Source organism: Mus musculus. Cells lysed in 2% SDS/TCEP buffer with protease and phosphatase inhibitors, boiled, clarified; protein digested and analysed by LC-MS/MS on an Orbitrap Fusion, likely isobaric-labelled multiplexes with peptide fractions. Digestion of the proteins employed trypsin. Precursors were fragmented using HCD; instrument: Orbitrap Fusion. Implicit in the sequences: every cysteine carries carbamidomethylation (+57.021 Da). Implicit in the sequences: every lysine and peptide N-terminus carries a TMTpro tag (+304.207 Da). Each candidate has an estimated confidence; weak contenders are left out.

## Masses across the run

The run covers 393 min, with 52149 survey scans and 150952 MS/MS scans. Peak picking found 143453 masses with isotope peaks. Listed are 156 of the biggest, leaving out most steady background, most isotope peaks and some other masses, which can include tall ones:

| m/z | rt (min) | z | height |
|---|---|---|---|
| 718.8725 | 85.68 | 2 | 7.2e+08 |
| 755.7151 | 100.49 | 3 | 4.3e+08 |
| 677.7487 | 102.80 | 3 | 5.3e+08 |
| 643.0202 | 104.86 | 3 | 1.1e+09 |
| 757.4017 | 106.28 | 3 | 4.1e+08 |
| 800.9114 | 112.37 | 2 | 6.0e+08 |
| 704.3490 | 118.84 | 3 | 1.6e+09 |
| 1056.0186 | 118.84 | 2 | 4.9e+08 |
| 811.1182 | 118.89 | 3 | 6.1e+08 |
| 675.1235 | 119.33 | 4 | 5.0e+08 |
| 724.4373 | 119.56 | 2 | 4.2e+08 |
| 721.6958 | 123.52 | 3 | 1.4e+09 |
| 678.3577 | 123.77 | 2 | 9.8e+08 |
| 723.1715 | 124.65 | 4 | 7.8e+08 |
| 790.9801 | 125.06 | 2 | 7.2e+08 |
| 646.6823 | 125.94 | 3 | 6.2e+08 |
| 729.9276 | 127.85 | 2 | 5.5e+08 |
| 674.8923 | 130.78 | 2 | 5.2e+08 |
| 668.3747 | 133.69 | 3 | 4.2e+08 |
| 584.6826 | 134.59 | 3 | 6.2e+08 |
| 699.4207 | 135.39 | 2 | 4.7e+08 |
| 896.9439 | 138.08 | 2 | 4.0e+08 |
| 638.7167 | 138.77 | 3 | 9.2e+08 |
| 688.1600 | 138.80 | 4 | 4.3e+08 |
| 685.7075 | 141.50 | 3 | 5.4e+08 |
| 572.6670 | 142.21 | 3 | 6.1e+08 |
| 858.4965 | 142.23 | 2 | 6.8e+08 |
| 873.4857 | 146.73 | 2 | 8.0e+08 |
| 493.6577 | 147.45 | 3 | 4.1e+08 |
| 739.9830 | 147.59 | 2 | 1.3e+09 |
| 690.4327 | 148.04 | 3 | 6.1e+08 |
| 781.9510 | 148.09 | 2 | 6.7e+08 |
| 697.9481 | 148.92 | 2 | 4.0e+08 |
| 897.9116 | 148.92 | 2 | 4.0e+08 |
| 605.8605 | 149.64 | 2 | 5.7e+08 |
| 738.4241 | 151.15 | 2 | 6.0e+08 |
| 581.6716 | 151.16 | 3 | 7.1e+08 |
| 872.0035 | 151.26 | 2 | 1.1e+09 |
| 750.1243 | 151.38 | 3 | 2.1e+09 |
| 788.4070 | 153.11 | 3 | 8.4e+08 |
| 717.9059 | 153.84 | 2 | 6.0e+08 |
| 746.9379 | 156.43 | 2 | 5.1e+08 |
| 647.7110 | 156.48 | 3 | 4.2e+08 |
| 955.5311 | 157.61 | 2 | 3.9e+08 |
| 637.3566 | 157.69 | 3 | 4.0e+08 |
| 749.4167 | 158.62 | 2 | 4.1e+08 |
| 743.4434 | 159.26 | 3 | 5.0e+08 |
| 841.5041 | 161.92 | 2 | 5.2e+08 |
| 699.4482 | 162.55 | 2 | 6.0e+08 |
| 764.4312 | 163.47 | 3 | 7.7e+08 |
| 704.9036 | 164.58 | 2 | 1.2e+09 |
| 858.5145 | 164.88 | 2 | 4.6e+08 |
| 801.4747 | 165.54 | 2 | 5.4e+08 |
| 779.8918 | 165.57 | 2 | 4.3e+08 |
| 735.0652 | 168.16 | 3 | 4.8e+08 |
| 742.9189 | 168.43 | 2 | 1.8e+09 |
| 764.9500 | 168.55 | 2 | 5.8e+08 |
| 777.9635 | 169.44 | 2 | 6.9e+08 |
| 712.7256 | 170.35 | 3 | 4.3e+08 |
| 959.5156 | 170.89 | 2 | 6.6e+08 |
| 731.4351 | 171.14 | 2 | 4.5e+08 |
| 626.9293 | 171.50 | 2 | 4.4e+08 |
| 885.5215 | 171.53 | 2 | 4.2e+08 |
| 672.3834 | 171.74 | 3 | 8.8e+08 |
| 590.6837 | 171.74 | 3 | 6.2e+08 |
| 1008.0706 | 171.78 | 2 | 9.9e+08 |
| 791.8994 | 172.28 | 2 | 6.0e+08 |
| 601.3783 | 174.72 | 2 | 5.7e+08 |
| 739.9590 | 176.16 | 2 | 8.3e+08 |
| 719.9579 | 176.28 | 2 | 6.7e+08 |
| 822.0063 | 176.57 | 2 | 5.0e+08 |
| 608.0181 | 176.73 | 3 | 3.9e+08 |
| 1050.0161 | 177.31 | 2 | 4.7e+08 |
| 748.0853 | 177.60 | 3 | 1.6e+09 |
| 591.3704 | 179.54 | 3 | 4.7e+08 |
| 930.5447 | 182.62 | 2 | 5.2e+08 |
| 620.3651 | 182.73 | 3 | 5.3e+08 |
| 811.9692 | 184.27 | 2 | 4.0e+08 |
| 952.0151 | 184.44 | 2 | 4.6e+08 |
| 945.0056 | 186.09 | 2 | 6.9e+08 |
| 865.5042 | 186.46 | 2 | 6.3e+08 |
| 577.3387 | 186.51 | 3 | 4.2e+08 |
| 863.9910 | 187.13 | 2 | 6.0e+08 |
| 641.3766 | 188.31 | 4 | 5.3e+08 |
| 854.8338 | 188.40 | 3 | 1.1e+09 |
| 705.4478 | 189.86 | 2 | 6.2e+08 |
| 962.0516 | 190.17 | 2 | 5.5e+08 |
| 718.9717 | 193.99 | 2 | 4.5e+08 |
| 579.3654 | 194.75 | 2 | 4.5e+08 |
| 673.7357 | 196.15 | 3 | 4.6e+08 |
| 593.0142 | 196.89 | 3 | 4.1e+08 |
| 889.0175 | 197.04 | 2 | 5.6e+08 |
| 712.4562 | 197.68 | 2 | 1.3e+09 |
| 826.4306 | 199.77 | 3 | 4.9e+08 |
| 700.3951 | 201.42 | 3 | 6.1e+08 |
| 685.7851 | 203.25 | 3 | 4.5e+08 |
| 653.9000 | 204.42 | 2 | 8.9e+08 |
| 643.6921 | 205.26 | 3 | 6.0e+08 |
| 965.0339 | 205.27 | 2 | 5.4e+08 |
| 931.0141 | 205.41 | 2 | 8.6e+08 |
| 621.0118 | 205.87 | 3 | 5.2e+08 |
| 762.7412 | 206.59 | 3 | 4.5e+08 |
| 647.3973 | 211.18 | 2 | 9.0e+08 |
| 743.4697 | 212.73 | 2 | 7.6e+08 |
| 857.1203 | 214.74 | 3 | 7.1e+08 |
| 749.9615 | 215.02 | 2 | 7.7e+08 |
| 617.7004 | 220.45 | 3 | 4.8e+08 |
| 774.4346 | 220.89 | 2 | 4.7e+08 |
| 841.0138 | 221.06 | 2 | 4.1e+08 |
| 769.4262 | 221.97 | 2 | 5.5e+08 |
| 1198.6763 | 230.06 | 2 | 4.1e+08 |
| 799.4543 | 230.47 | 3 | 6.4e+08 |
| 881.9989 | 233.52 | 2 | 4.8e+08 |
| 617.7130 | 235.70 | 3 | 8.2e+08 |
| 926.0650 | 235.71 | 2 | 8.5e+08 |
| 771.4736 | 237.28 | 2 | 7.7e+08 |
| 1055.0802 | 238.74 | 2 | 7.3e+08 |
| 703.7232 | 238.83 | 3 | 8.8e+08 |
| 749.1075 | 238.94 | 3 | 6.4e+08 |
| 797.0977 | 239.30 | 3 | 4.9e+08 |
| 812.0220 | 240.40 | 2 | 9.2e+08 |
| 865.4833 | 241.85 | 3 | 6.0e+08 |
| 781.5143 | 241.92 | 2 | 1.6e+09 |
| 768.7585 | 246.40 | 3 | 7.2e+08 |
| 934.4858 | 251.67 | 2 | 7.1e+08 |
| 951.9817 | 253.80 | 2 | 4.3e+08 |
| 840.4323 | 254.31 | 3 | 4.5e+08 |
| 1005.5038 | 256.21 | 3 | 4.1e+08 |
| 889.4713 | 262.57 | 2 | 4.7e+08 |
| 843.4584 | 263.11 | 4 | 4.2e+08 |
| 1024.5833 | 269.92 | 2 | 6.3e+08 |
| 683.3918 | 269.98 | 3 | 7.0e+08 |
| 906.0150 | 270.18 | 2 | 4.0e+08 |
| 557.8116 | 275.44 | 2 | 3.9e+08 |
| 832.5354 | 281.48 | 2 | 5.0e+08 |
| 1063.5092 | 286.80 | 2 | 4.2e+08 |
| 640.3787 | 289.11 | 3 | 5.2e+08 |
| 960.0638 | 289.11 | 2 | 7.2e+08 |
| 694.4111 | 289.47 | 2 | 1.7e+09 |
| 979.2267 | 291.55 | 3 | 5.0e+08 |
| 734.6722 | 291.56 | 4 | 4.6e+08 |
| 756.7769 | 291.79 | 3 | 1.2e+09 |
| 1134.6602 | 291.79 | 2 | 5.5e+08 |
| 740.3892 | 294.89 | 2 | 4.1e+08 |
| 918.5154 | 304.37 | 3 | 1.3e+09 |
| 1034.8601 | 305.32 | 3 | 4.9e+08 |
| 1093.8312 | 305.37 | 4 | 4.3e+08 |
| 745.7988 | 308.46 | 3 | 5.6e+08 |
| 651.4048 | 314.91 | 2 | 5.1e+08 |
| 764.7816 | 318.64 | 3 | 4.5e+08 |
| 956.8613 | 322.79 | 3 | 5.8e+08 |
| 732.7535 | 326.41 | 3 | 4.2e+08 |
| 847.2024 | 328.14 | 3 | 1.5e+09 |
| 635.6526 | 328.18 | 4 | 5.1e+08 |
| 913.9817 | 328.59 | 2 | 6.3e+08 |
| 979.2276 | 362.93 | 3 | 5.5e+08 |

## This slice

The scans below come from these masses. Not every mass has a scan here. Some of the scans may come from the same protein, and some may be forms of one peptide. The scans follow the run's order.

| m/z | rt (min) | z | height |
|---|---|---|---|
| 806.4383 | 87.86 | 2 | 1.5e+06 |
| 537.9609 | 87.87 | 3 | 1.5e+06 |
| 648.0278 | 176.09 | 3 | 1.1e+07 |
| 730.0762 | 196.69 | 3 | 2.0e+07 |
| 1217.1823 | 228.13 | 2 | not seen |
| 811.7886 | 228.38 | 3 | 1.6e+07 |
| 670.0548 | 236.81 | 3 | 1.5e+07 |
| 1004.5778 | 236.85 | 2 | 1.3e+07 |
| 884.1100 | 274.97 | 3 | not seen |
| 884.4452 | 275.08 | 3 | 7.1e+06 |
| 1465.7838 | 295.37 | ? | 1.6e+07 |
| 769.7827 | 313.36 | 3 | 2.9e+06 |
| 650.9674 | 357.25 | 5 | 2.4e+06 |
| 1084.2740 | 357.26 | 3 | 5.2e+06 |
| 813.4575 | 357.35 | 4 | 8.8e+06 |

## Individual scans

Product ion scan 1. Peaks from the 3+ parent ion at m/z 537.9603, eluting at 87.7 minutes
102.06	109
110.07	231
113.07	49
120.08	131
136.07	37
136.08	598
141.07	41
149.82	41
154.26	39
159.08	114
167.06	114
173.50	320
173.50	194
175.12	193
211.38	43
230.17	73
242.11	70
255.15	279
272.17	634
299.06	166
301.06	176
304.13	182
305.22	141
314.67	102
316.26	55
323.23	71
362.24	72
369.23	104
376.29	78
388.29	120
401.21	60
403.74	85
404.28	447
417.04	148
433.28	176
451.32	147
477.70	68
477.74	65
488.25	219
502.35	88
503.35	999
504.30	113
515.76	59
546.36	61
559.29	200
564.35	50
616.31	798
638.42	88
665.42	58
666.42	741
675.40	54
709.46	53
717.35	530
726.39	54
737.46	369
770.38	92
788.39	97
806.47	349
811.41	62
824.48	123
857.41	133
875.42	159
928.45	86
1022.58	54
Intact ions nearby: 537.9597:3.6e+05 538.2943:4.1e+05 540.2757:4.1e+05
Peptide call: VVYASATGASEPR
Chance of being right: 0.99
Identified fragments:
- b2, 503.35
- y6, 616.31
- b3, 666.42
- y2, 272.17
- imm Y, 136.08
- y7, 717.35
- b1, 404.28
- b4, 737.46
- b5-H2O, 806.47
- y2-NH3, 255.15
- y4, 488.25
- y5, 559.29
- y1, 175.12
- y9, 875.42
- intact tag, 305.22
- y9-H2O, 857.41
- b5, 824.48
- int(AS), 159.08
- imm E, 102.06
- y8, 788.39
- y8-H2O, 770.38
- a3, 638.42
- y10-H2O, 928.45
- a1, 376.29
- y3, 401.21
- a4, 709.46
- int(AS-H2O), 141.07

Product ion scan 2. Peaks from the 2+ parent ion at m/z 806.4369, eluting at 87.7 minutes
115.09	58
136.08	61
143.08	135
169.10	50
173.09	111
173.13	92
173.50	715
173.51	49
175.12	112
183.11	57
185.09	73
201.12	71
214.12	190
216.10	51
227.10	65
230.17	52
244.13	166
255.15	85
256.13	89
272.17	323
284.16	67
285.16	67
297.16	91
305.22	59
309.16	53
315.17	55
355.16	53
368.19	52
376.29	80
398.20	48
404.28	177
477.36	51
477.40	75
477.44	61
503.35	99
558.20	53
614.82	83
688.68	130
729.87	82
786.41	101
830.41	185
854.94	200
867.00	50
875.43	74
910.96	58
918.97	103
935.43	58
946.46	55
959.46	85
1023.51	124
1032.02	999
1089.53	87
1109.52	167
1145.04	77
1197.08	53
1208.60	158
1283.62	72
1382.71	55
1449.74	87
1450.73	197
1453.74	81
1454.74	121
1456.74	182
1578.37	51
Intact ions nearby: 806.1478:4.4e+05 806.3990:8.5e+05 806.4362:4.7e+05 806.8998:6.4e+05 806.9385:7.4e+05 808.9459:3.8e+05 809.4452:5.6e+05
The same neutral mass as scan 1, at another charge and at about the same time. The peaks in common include that scan's b1, b2, y1, y2 and y9.
Peptide call: VVYASATGASEPR
Chance of being right: 0.99
Identified fragments:
- y2, 272.17
- b1, 404.28
- y11, 1109.52
- y12, 1208.60
- y1, 175.12
- b2, 503.35
- y2-NH3, 255.15
- a1, 376.29
- y9, 875.43
- imm Y, 136.08
- intact tag, 305.22
- y10, 946.46

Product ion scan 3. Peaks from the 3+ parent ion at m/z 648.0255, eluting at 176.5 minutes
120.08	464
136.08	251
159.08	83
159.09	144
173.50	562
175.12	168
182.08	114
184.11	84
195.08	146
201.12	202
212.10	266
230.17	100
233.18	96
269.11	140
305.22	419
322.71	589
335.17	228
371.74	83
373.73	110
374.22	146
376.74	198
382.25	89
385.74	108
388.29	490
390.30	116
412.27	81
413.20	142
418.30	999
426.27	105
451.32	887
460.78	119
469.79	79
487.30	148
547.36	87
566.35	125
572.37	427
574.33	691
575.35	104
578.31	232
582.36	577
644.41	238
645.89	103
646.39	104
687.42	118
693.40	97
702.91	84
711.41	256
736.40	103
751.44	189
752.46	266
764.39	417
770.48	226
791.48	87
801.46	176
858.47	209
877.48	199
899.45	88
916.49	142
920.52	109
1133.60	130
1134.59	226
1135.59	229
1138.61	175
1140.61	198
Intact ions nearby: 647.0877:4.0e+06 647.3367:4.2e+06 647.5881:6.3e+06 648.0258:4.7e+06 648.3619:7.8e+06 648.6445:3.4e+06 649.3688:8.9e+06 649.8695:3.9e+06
Peptide call: DSAWILEQEDK
Chance of being right: 0.90
Identified fragments:
- y1, 451.32
- intact tag, 305.22
- b4, 764.39
- b3, 578.31
- b5, 877.48
- imm W, 159.09
- y2, 566.35
- a4, 736.40

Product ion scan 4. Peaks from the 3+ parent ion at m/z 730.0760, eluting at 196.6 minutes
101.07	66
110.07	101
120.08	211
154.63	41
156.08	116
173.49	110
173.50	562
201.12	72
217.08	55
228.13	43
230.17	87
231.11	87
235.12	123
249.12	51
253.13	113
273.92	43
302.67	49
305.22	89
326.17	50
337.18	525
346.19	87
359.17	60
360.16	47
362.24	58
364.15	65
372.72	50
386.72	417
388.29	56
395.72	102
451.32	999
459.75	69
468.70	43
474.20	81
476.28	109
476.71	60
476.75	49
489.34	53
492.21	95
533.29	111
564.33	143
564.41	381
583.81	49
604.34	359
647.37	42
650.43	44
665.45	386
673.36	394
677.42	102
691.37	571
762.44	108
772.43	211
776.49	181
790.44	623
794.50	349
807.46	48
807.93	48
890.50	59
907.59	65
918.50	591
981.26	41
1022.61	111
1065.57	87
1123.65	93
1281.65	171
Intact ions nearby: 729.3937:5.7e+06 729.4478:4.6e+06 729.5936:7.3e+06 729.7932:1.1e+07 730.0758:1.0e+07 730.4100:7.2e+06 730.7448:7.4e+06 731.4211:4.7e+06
Peptide call: GGGQSVQFTDIETLK
Chance of being right: 0.99
Identified fragments:
- y1, 451.32
- b6, 790.44
- b7, 918.50
- b5, 691.37
- b5-H2O, 673.36
- y3, 665.45
- y2, 564.41
- b4, 604.34
- y4, 794.50
- b6-H2O, 772.43
- imm F, 120.08
- y4-H2O, 776.49
- b10, 1281.65
- y6, 1022.61
- b3, 476.28
- a6, 762.44
- int(QFTD), 492.21
- y7, 1123.65
- intact tag, 305.22
- b8, 1065.57
- int(FT-H2O), 231.11
- imm Q, 101.07
- y5, 907.59
- int(FTD), 364.15
- a7, 890.50
- b1, 362.24
- int(TD), 217.08
- int(FT), 249.12
- int(VQ), 228.13

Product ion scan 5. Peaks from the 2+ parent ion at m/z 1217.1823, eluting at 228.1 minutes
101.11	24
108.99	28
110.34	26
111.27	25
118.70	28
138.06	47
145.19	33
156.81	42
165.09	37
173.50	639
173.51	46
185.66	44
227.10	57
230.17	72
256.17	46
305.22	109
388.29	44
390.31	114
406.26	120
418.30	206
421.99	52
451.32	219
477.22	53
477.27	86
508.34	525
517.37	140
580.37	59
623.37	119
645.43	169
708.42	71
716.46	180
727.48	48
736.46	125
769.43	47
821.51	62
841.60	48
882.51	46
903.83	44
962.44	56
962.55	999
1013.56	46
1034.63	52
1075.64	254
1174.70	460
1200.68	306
Peptide call: LVQAPLDADGDNVLQEK
Chance of being right: 0.99
Identified fragments:
- y1, 451.32
- b1, 418.30
- b4, 716.46
- b3, 645.43
- b2, 517.37
- a1, 390.31
- intact tag, 305.22
- y4, 821.51
- y2, 580.37
- y6, 1034.63

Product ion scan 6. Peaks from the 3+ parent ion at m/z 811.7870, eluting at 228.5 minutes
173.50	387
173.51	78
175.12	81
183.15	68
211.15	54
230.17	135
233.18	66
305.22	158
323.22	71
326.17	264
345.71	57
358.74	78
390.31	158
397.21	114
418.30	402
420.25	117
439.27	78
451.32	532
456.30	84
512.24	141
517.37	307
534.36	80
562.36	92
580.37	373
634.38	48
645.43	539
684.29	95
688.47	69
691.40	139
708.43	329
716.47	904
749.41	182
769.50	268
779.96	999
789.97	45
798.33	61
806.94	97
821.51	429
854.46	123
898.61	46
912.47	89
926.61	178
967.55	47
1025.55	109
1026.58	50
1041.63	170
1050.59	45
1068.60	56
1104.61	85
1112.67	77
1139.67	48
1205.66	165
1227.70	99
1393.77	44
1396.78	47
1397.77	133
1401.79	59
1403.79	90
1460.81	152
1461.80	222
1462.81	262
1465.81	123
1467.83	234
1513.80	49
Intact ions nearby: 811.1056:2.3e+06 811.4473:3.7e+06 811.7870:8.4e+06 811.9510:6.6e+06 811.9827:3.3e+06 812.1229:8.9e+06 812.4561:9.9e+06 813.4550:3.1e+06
Same neutral mass as scan 5, at another charge and at about the same time. Recurring here: that scan's b1, b2, b3, b4, y1, y2 and y4.
Peptide call: LVQAPLDADGDNVLQEK
Chance of being right: 0.99
Identified fragments:
- b4, 716.47
- b3, 645.43
- y1, 451.32
- y4, 821.51
- b1, 418.30
- y2, 580.37
- y3, 708.43
- b2, 517.37
- int(PLD), 326.17
- b6, 926.61
- b7, 1041.63
- intact tag, 305.22
- a1, 390.31
- int(PLDAD), 512.24
- y3-NH3, 691.40
- int(APLD), 397.21
- b9, 1227.70
- y2-H2O, 562.36
- b8, 1112.67
- a4, 688.47
- int(PL-CO), 183.15
- y3-H2O²⁺, 345.71
- int(PL), 211.15
- b12, 1513.80
- a6, 898.61

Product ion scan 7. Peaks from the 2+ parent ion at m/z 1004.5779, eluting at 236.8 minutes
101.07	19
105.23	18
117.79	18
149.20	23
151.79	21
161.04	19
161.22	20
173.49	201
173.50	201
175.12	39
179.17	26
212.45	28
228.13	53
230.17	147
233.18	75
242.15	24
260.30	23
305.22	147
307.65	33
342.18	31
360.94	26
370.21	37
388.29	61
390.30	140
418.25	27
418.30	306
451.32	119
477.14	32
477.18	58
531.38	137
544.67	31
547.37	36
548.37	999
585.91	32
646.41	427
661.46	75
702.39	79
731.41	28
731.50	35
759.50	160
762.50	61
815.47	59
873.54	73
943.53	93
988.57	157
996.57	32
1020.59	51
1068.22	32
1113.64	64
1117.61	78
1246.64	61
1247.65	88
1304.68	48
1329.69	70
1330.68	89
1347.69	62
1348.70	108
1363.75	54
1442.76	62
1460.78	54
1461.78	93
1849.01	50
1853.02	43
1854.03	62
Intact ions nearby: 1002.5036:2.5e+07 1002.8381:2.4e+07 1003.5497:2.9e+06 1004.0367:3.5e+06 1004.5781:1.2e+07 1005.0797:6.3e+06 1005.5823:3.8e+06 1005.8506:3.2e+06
Peptide call: LLDINDEETLPK
Chance of being right: 0.99
Identified fragments:
- y2, 548.37
- b3, 646.41
- b1, 418.30
- b4, 759.50
- b6, 988.57
- intact tag, 305.22
- a1, 390.30
- b2, 531.38
- y1, 451.32
- b10 M+1, 1461.78
- b9-NH3, 1330.68
- b7, 1117.61
- y3, 661.46
- b5, 873.54
- b9-H2O, 1329.69
- b9, 1347.69
- b10-H2O, 1442.76
- y4, 762.50
- b10, 1460.78
- int(IN), 228.13
- y6, 1020.59
- a4, 731.50

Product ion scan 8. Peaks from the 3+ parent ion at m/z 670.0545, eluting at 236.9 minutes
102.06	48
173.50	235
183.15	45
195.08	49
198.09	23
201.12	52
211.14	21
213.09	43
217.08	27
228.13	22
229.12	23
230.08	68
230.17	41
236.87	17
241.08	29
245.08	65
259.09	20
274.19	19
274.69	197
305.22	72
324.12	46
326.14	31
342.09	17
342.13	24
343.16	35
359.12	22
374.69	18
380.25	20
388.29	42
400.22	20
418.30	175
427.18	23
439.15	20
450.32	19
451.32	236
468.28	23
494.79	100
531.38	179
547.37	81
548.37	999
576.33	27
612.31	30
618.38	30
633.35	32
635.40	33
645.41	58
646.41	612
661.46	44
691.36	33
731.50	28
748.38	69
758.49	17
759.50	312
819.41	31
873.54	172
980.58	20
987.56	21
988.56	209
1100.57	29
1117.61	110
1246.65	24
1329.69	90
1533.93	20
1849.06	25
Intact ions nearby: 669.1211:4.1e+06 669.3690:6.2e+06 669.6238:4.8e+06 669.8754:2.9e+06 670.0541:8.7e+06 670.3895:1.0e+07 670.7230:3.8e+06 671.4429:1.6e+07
Same neutral mass as scan 7, at another charge and at about the same time. Shared peaks include that scan's b3, b4, b5, b6, b7, y1, y2 and y3.
Peptide call: LLDINDEETLPK
Chance of being right: 0.99
Identified fragments:
- y2, 548.37
- b3, 646.41
- b4, 759.50
- y1, 451.32
- b6, 988.56
- y2²⁺, 274.69
- b2, 531.38
- b1, 418.30
- b5, 873.54
- b7, 1117.61
- b9-H2O, 1329.69
- intact tag, 305.22
- int(ND), 230.08
- int(DE), 245.08
- int(LD-CO), 201.12
- imm E, 102.06
- int(LP-CO), 183.15
- y3, 661.46
- int(DIN), 343.16
- b7-NH3, 1100.57
- int(EE-H2O), 241.08
- a4, 731.50
- int(DE-CO), 217.08
- b8, 1246.65
- int(LD), 229.12
- int(IN), 228.13
- int(NDE), 359.12
- int(LP), 211.14
- int(EE), 259.09

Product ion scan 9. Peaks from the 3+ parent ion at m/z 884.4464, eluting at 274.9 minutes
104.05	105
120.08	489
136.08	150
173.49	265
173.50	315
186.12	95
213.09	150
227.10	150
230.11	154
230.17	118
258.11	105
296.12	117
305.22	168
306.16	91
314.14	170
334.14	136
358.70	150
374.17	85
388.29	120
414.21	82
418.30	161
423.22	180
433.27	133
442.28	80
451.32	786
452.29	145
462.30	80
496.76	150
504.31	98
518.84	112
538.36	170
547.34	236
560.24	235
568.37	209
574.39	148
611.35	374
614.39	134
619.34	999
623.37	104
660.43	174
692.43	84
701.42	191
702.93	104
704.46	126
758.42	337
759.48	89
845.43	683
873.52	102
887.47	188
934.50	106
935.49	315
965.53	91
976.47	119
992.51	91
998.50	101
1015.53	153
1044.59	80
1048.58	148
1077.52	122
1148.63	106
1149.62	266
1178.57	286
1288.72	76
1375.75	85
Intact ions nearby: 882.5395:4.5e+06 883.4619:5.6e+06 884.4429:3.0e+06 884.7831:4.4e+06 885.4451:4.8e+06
Peptide call: QADPEFADMINVQEFCK with an M+1 precursor
Chance of being right: 0.98
Identified fragments:
- b3, 619.34
- y1, 451.32
- b5, 845.43
- imm F, 120.08
- y2, 611.35
- y3, 758.42
- b8, 1178.57
- int(PEFAD), 560.24
- y4, 887.47
- intact tag, 305.22
- int(QE-CO), 230.11
- y5, 1015.53
- int(DP), 213.09
- int(PE), 227.10
- int(FAD), 334.14
- b1, 433.27
- imm M, 104.05
- int(QE), 258.11
- y5-NH3, 998.50
- b2, 504.31
- b6, 992.51
- int(PEF), 374.17

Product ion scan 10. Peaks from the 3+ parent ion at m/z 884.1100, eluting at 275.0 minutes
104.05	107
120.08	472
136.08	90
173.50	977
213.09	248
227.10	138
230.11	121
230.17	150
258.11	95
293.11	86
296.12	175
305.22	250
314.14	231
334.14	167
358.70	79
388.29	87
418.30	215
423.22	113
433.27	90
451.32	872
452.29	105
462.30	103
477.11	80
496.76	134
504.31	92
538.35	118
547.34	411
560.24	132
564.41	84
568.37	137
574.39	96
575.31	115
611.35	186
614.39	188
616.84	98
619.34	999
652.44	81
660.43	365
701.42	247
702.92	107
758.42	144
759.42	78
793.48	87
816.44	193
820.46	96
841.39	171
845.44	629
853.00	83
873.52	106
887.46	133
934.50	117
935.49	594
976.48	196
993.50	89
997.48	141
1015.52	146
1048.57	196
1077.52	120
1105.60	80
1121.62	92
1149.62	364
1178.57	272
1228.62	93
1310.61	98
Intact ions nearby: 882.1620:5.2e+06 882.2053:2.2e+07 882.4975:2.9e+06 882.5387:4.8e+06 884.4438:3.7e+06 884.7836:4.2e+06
Peptide call: QADPEFADMINVQEFCK
Chance of being right: 0.99
Identified fragments:
- b3, 619.34
- y1, 451.32
- b5, 845.44
- imm F, 120.08
- b8, 1178.57
- intact tag, 305.22
- y2, 611.35
- int(FAD), 334.14
- y5, 1015.52
- y3, 758.42
- y4, 887.46
- int(PEFAD), 560.24
- imm M, 104.05
- b2, 504.31
- b1, 433.27

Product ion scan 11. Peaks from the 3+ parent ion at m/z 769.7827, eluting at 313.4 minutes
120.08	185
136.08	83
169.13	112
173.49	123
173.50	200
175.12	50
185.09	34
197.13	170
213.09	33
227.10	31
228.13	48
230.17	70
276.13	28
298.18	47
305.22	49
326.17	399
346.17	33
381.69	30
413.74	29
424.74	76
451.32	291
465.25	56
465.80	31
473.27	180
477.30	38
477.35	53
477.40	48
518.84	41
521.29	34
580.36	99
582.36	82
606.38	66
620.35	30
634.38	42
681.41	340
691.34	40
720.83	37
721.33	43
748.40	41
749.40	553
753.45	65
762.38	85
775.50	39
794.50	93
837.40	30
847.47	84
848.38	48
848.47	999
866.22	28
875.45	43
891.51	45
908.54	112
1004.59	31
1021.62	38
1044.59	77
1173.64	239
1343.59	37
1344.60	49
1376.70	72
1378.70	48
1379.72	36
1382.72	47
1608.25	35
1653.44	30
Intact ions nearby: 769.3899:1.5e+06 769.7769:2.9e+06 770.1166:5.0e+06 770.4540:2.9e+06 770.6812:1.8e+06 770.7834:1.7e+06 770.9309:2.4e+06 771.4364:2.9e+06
Peptide call: SELDVPVEILNITEK
Chance of being right: 0.99
Identified fragments:
- b5, 848.47
- b4, 749.40
- int(PVE), 326.17
- y3, 681.41
- y1, 451.32
- b8, 1173.64
- int(VP), 197.13
- y5, 908.54
- int(VP-CO), 169.13
- y2, 580.36
- y4, 794.50
- b7, 1044.59
- a3, 606.38
- intact tag, 305.22
- int(LN), 228.13
- y5-NH3, 891.51
- b3, 634.38
- y6, 1021.62
- b2, 521.29
- y6-NH3, 1004.59

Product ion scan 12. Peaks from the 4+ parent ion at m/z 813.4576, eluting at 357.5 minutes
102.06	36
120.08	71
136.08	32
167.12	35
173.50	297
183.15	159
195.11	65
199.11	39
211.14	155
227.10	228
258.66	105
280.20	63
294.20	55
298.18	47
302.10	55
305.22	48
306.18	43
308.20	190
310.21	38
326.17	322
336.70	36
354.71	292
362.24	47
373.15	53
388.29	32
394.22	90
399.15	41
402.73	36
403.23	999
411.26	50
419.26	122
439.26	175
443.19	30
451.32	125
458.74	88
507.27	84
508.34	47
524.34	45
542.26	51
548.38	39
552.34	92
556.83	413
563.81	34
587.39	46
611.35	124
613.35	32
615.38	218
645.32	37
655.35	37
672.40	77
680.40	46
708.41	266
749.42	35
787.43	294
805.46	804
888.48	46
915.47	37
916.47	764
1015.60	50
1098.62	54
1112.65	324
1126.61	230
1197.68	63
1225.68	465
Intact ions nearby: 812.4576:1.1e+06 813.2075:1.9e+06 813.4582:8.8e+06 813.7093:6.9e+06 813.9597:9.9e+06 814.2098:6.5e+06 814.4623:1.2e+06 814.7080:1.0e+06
Peptide call: GGPVGDEPLVPEVILQSFPPLPPCK
Chance of being right: 0.99
Identified fragments:
- y4²⁺, 403.23
- y4, 805.46
- b7, 916.47
- b10, 1225.68
- y7²⁺, 556.83
- y7, 1112.65
- int(VPE), 326.17
- b6, 787.43
- y3²⁺, 354.71
- y3, 708.41
- b9, 1126.61
- int(EP), 227.10
- b4, 615.38
- int(PPL), 308.20
- int(EPLV), 439.26
- int(PL-CO), 183.15
- int(PL), 211.14
- y1, 451.32
- y2, 611.35
- b2, 419.26
- int(PEVIL), 552.34
- b5, 672.40
- imm F, 120.08
- int(PP), 195.11
- a10, 1197.68
- int(GDE), 302.10
- a9, 1098.62
- y6, 1015.60
- intact tag, 305.22
- b1, 362.24
- a7, 888.48
- int(PEVILQ), 680.40
- a4, 587.39
- y2²⁺, 306.18
- int(GDEP), 399.15
- int(EP-CO), 199.11
- int(PLV), 310.21
- imm E, 102.06
- int(PP-CO), 167.12

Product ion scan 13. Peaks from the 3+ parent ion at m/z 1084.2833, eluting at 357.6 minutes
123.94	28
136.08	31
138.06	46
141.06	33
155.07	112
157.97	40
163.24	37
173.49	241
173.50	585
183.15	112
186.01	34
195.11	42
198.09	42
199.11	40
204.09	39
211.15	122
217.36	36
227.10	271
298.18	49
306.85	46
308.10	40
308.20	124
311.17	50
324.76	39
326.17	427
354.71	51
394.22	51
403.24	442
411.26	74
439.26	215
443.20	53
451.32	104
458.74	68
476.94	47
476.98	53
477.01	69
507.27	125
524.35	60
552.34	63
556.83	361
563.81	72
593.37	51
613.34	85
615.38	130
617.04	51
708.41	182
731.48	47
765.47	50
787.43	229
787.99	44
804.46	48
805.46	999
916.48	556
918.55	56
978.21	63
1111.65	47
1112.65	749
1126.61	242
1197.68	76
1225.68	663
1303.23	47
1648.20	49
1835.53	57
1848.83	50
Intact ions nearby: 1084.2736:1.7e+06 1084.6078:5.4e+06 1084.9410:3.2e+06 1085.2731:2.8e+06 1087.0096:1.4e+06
Same neutral mass as scan 12, in a different charge state and at about the same time. Shared peaks include that scan's b10, y1, y3, y3²⁺, y4, y4²⁺, y7 and y7²⁺.
Peptide call: GGPVGDEPLVPEVILQSFPPLPPCK
Chance of being right: 0.90
Identified fragments:
- y4, 805.46
- y7, 1112.65
- b10, 1225.68
- b7, 916.48
- y4²⁺, 403.24
- int(VPE), 326.17
- y7²⁺, 556.83
- int(EP), 227.10
- b9, 1126.61
- b6, 787.43
- int(EPLV), 439.26
- y3, 708.41
- b4, 615.38
- int(PPL), 308.20
- int(PL), 211.15
- int(PL-CO), 183.15
- y1, 451.32
- a10, 1197.68
- int(PEVIL), 552.34
- y5, 918.55
- y3²⁺, 354.71
- int(GPVG), 311.17
- int(PP), 195.11
- int(EP-CO), 199.11

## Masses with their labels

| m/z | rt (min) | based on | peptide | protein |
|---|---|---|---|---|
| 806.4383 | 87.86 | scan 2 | VVYASATGASEPR | Sbno1 (or a close relative) |
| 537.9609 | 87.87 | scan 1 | VVYASATGASEPR | Sbno1 (or a close relative) |
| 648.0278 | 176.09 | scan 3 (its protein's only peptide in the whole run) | DSAWILEQEDK | Mtpap (rests on one peptide) |
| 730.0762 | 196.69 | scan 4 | GGGQSVQFTDIETLK | Kif23 |
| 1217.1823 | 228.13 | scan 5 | LVQAPLDADGDNVLQEK | Kif23 |
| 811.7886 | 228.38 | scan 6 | LVQAPLDADGDNVLQEK | Kif23 |
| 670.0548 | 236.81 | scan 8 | LLDINDEETLPK | Kif23 |
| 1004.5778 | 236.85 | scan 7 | LLDINDEETLPK | Kif23 |
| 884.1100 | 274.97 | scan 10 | QADPEFADMINVQEFCK | Kif23 |
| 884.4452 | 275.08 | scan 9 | QADPEFADMINVQEFCK with an M+1 precursor | Kif23 |
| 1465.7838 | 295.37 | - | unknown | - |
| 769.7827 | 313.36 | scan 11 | SELDVPVEILNITEK | Sbno1 |
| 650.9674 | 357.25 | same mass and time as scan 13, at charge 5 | GGPVGDEPLVPEVILQSFPPLPPCK | Kif23 |
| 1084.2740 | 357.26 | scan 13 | GGPVGDEPLVPEVILQSFPPLPPCK | Kif23 |
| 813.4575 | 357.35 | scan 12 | GGPVGDEPLVPEVILQSFPPLPPCK | Kif23 |

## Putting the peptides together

- Scans 1, 2 and 11: 2 peptides of Protein strawberry notch homolog 1 (Sbno1, Q689Z5). These scans cover residues 469-481 and 908-922 of its 1390 residues. 1 of the peptides could also come from a close relative.
- Scans 4, 5, 6, 7, 8, 9, 10, 12 and 13: 5 peptides of Kinesin-like protein KIF23 (Kif23, E9Q5G3). These scans cover residues 190-206, 309-325, 461-497 and 878-892 of its 953 residues.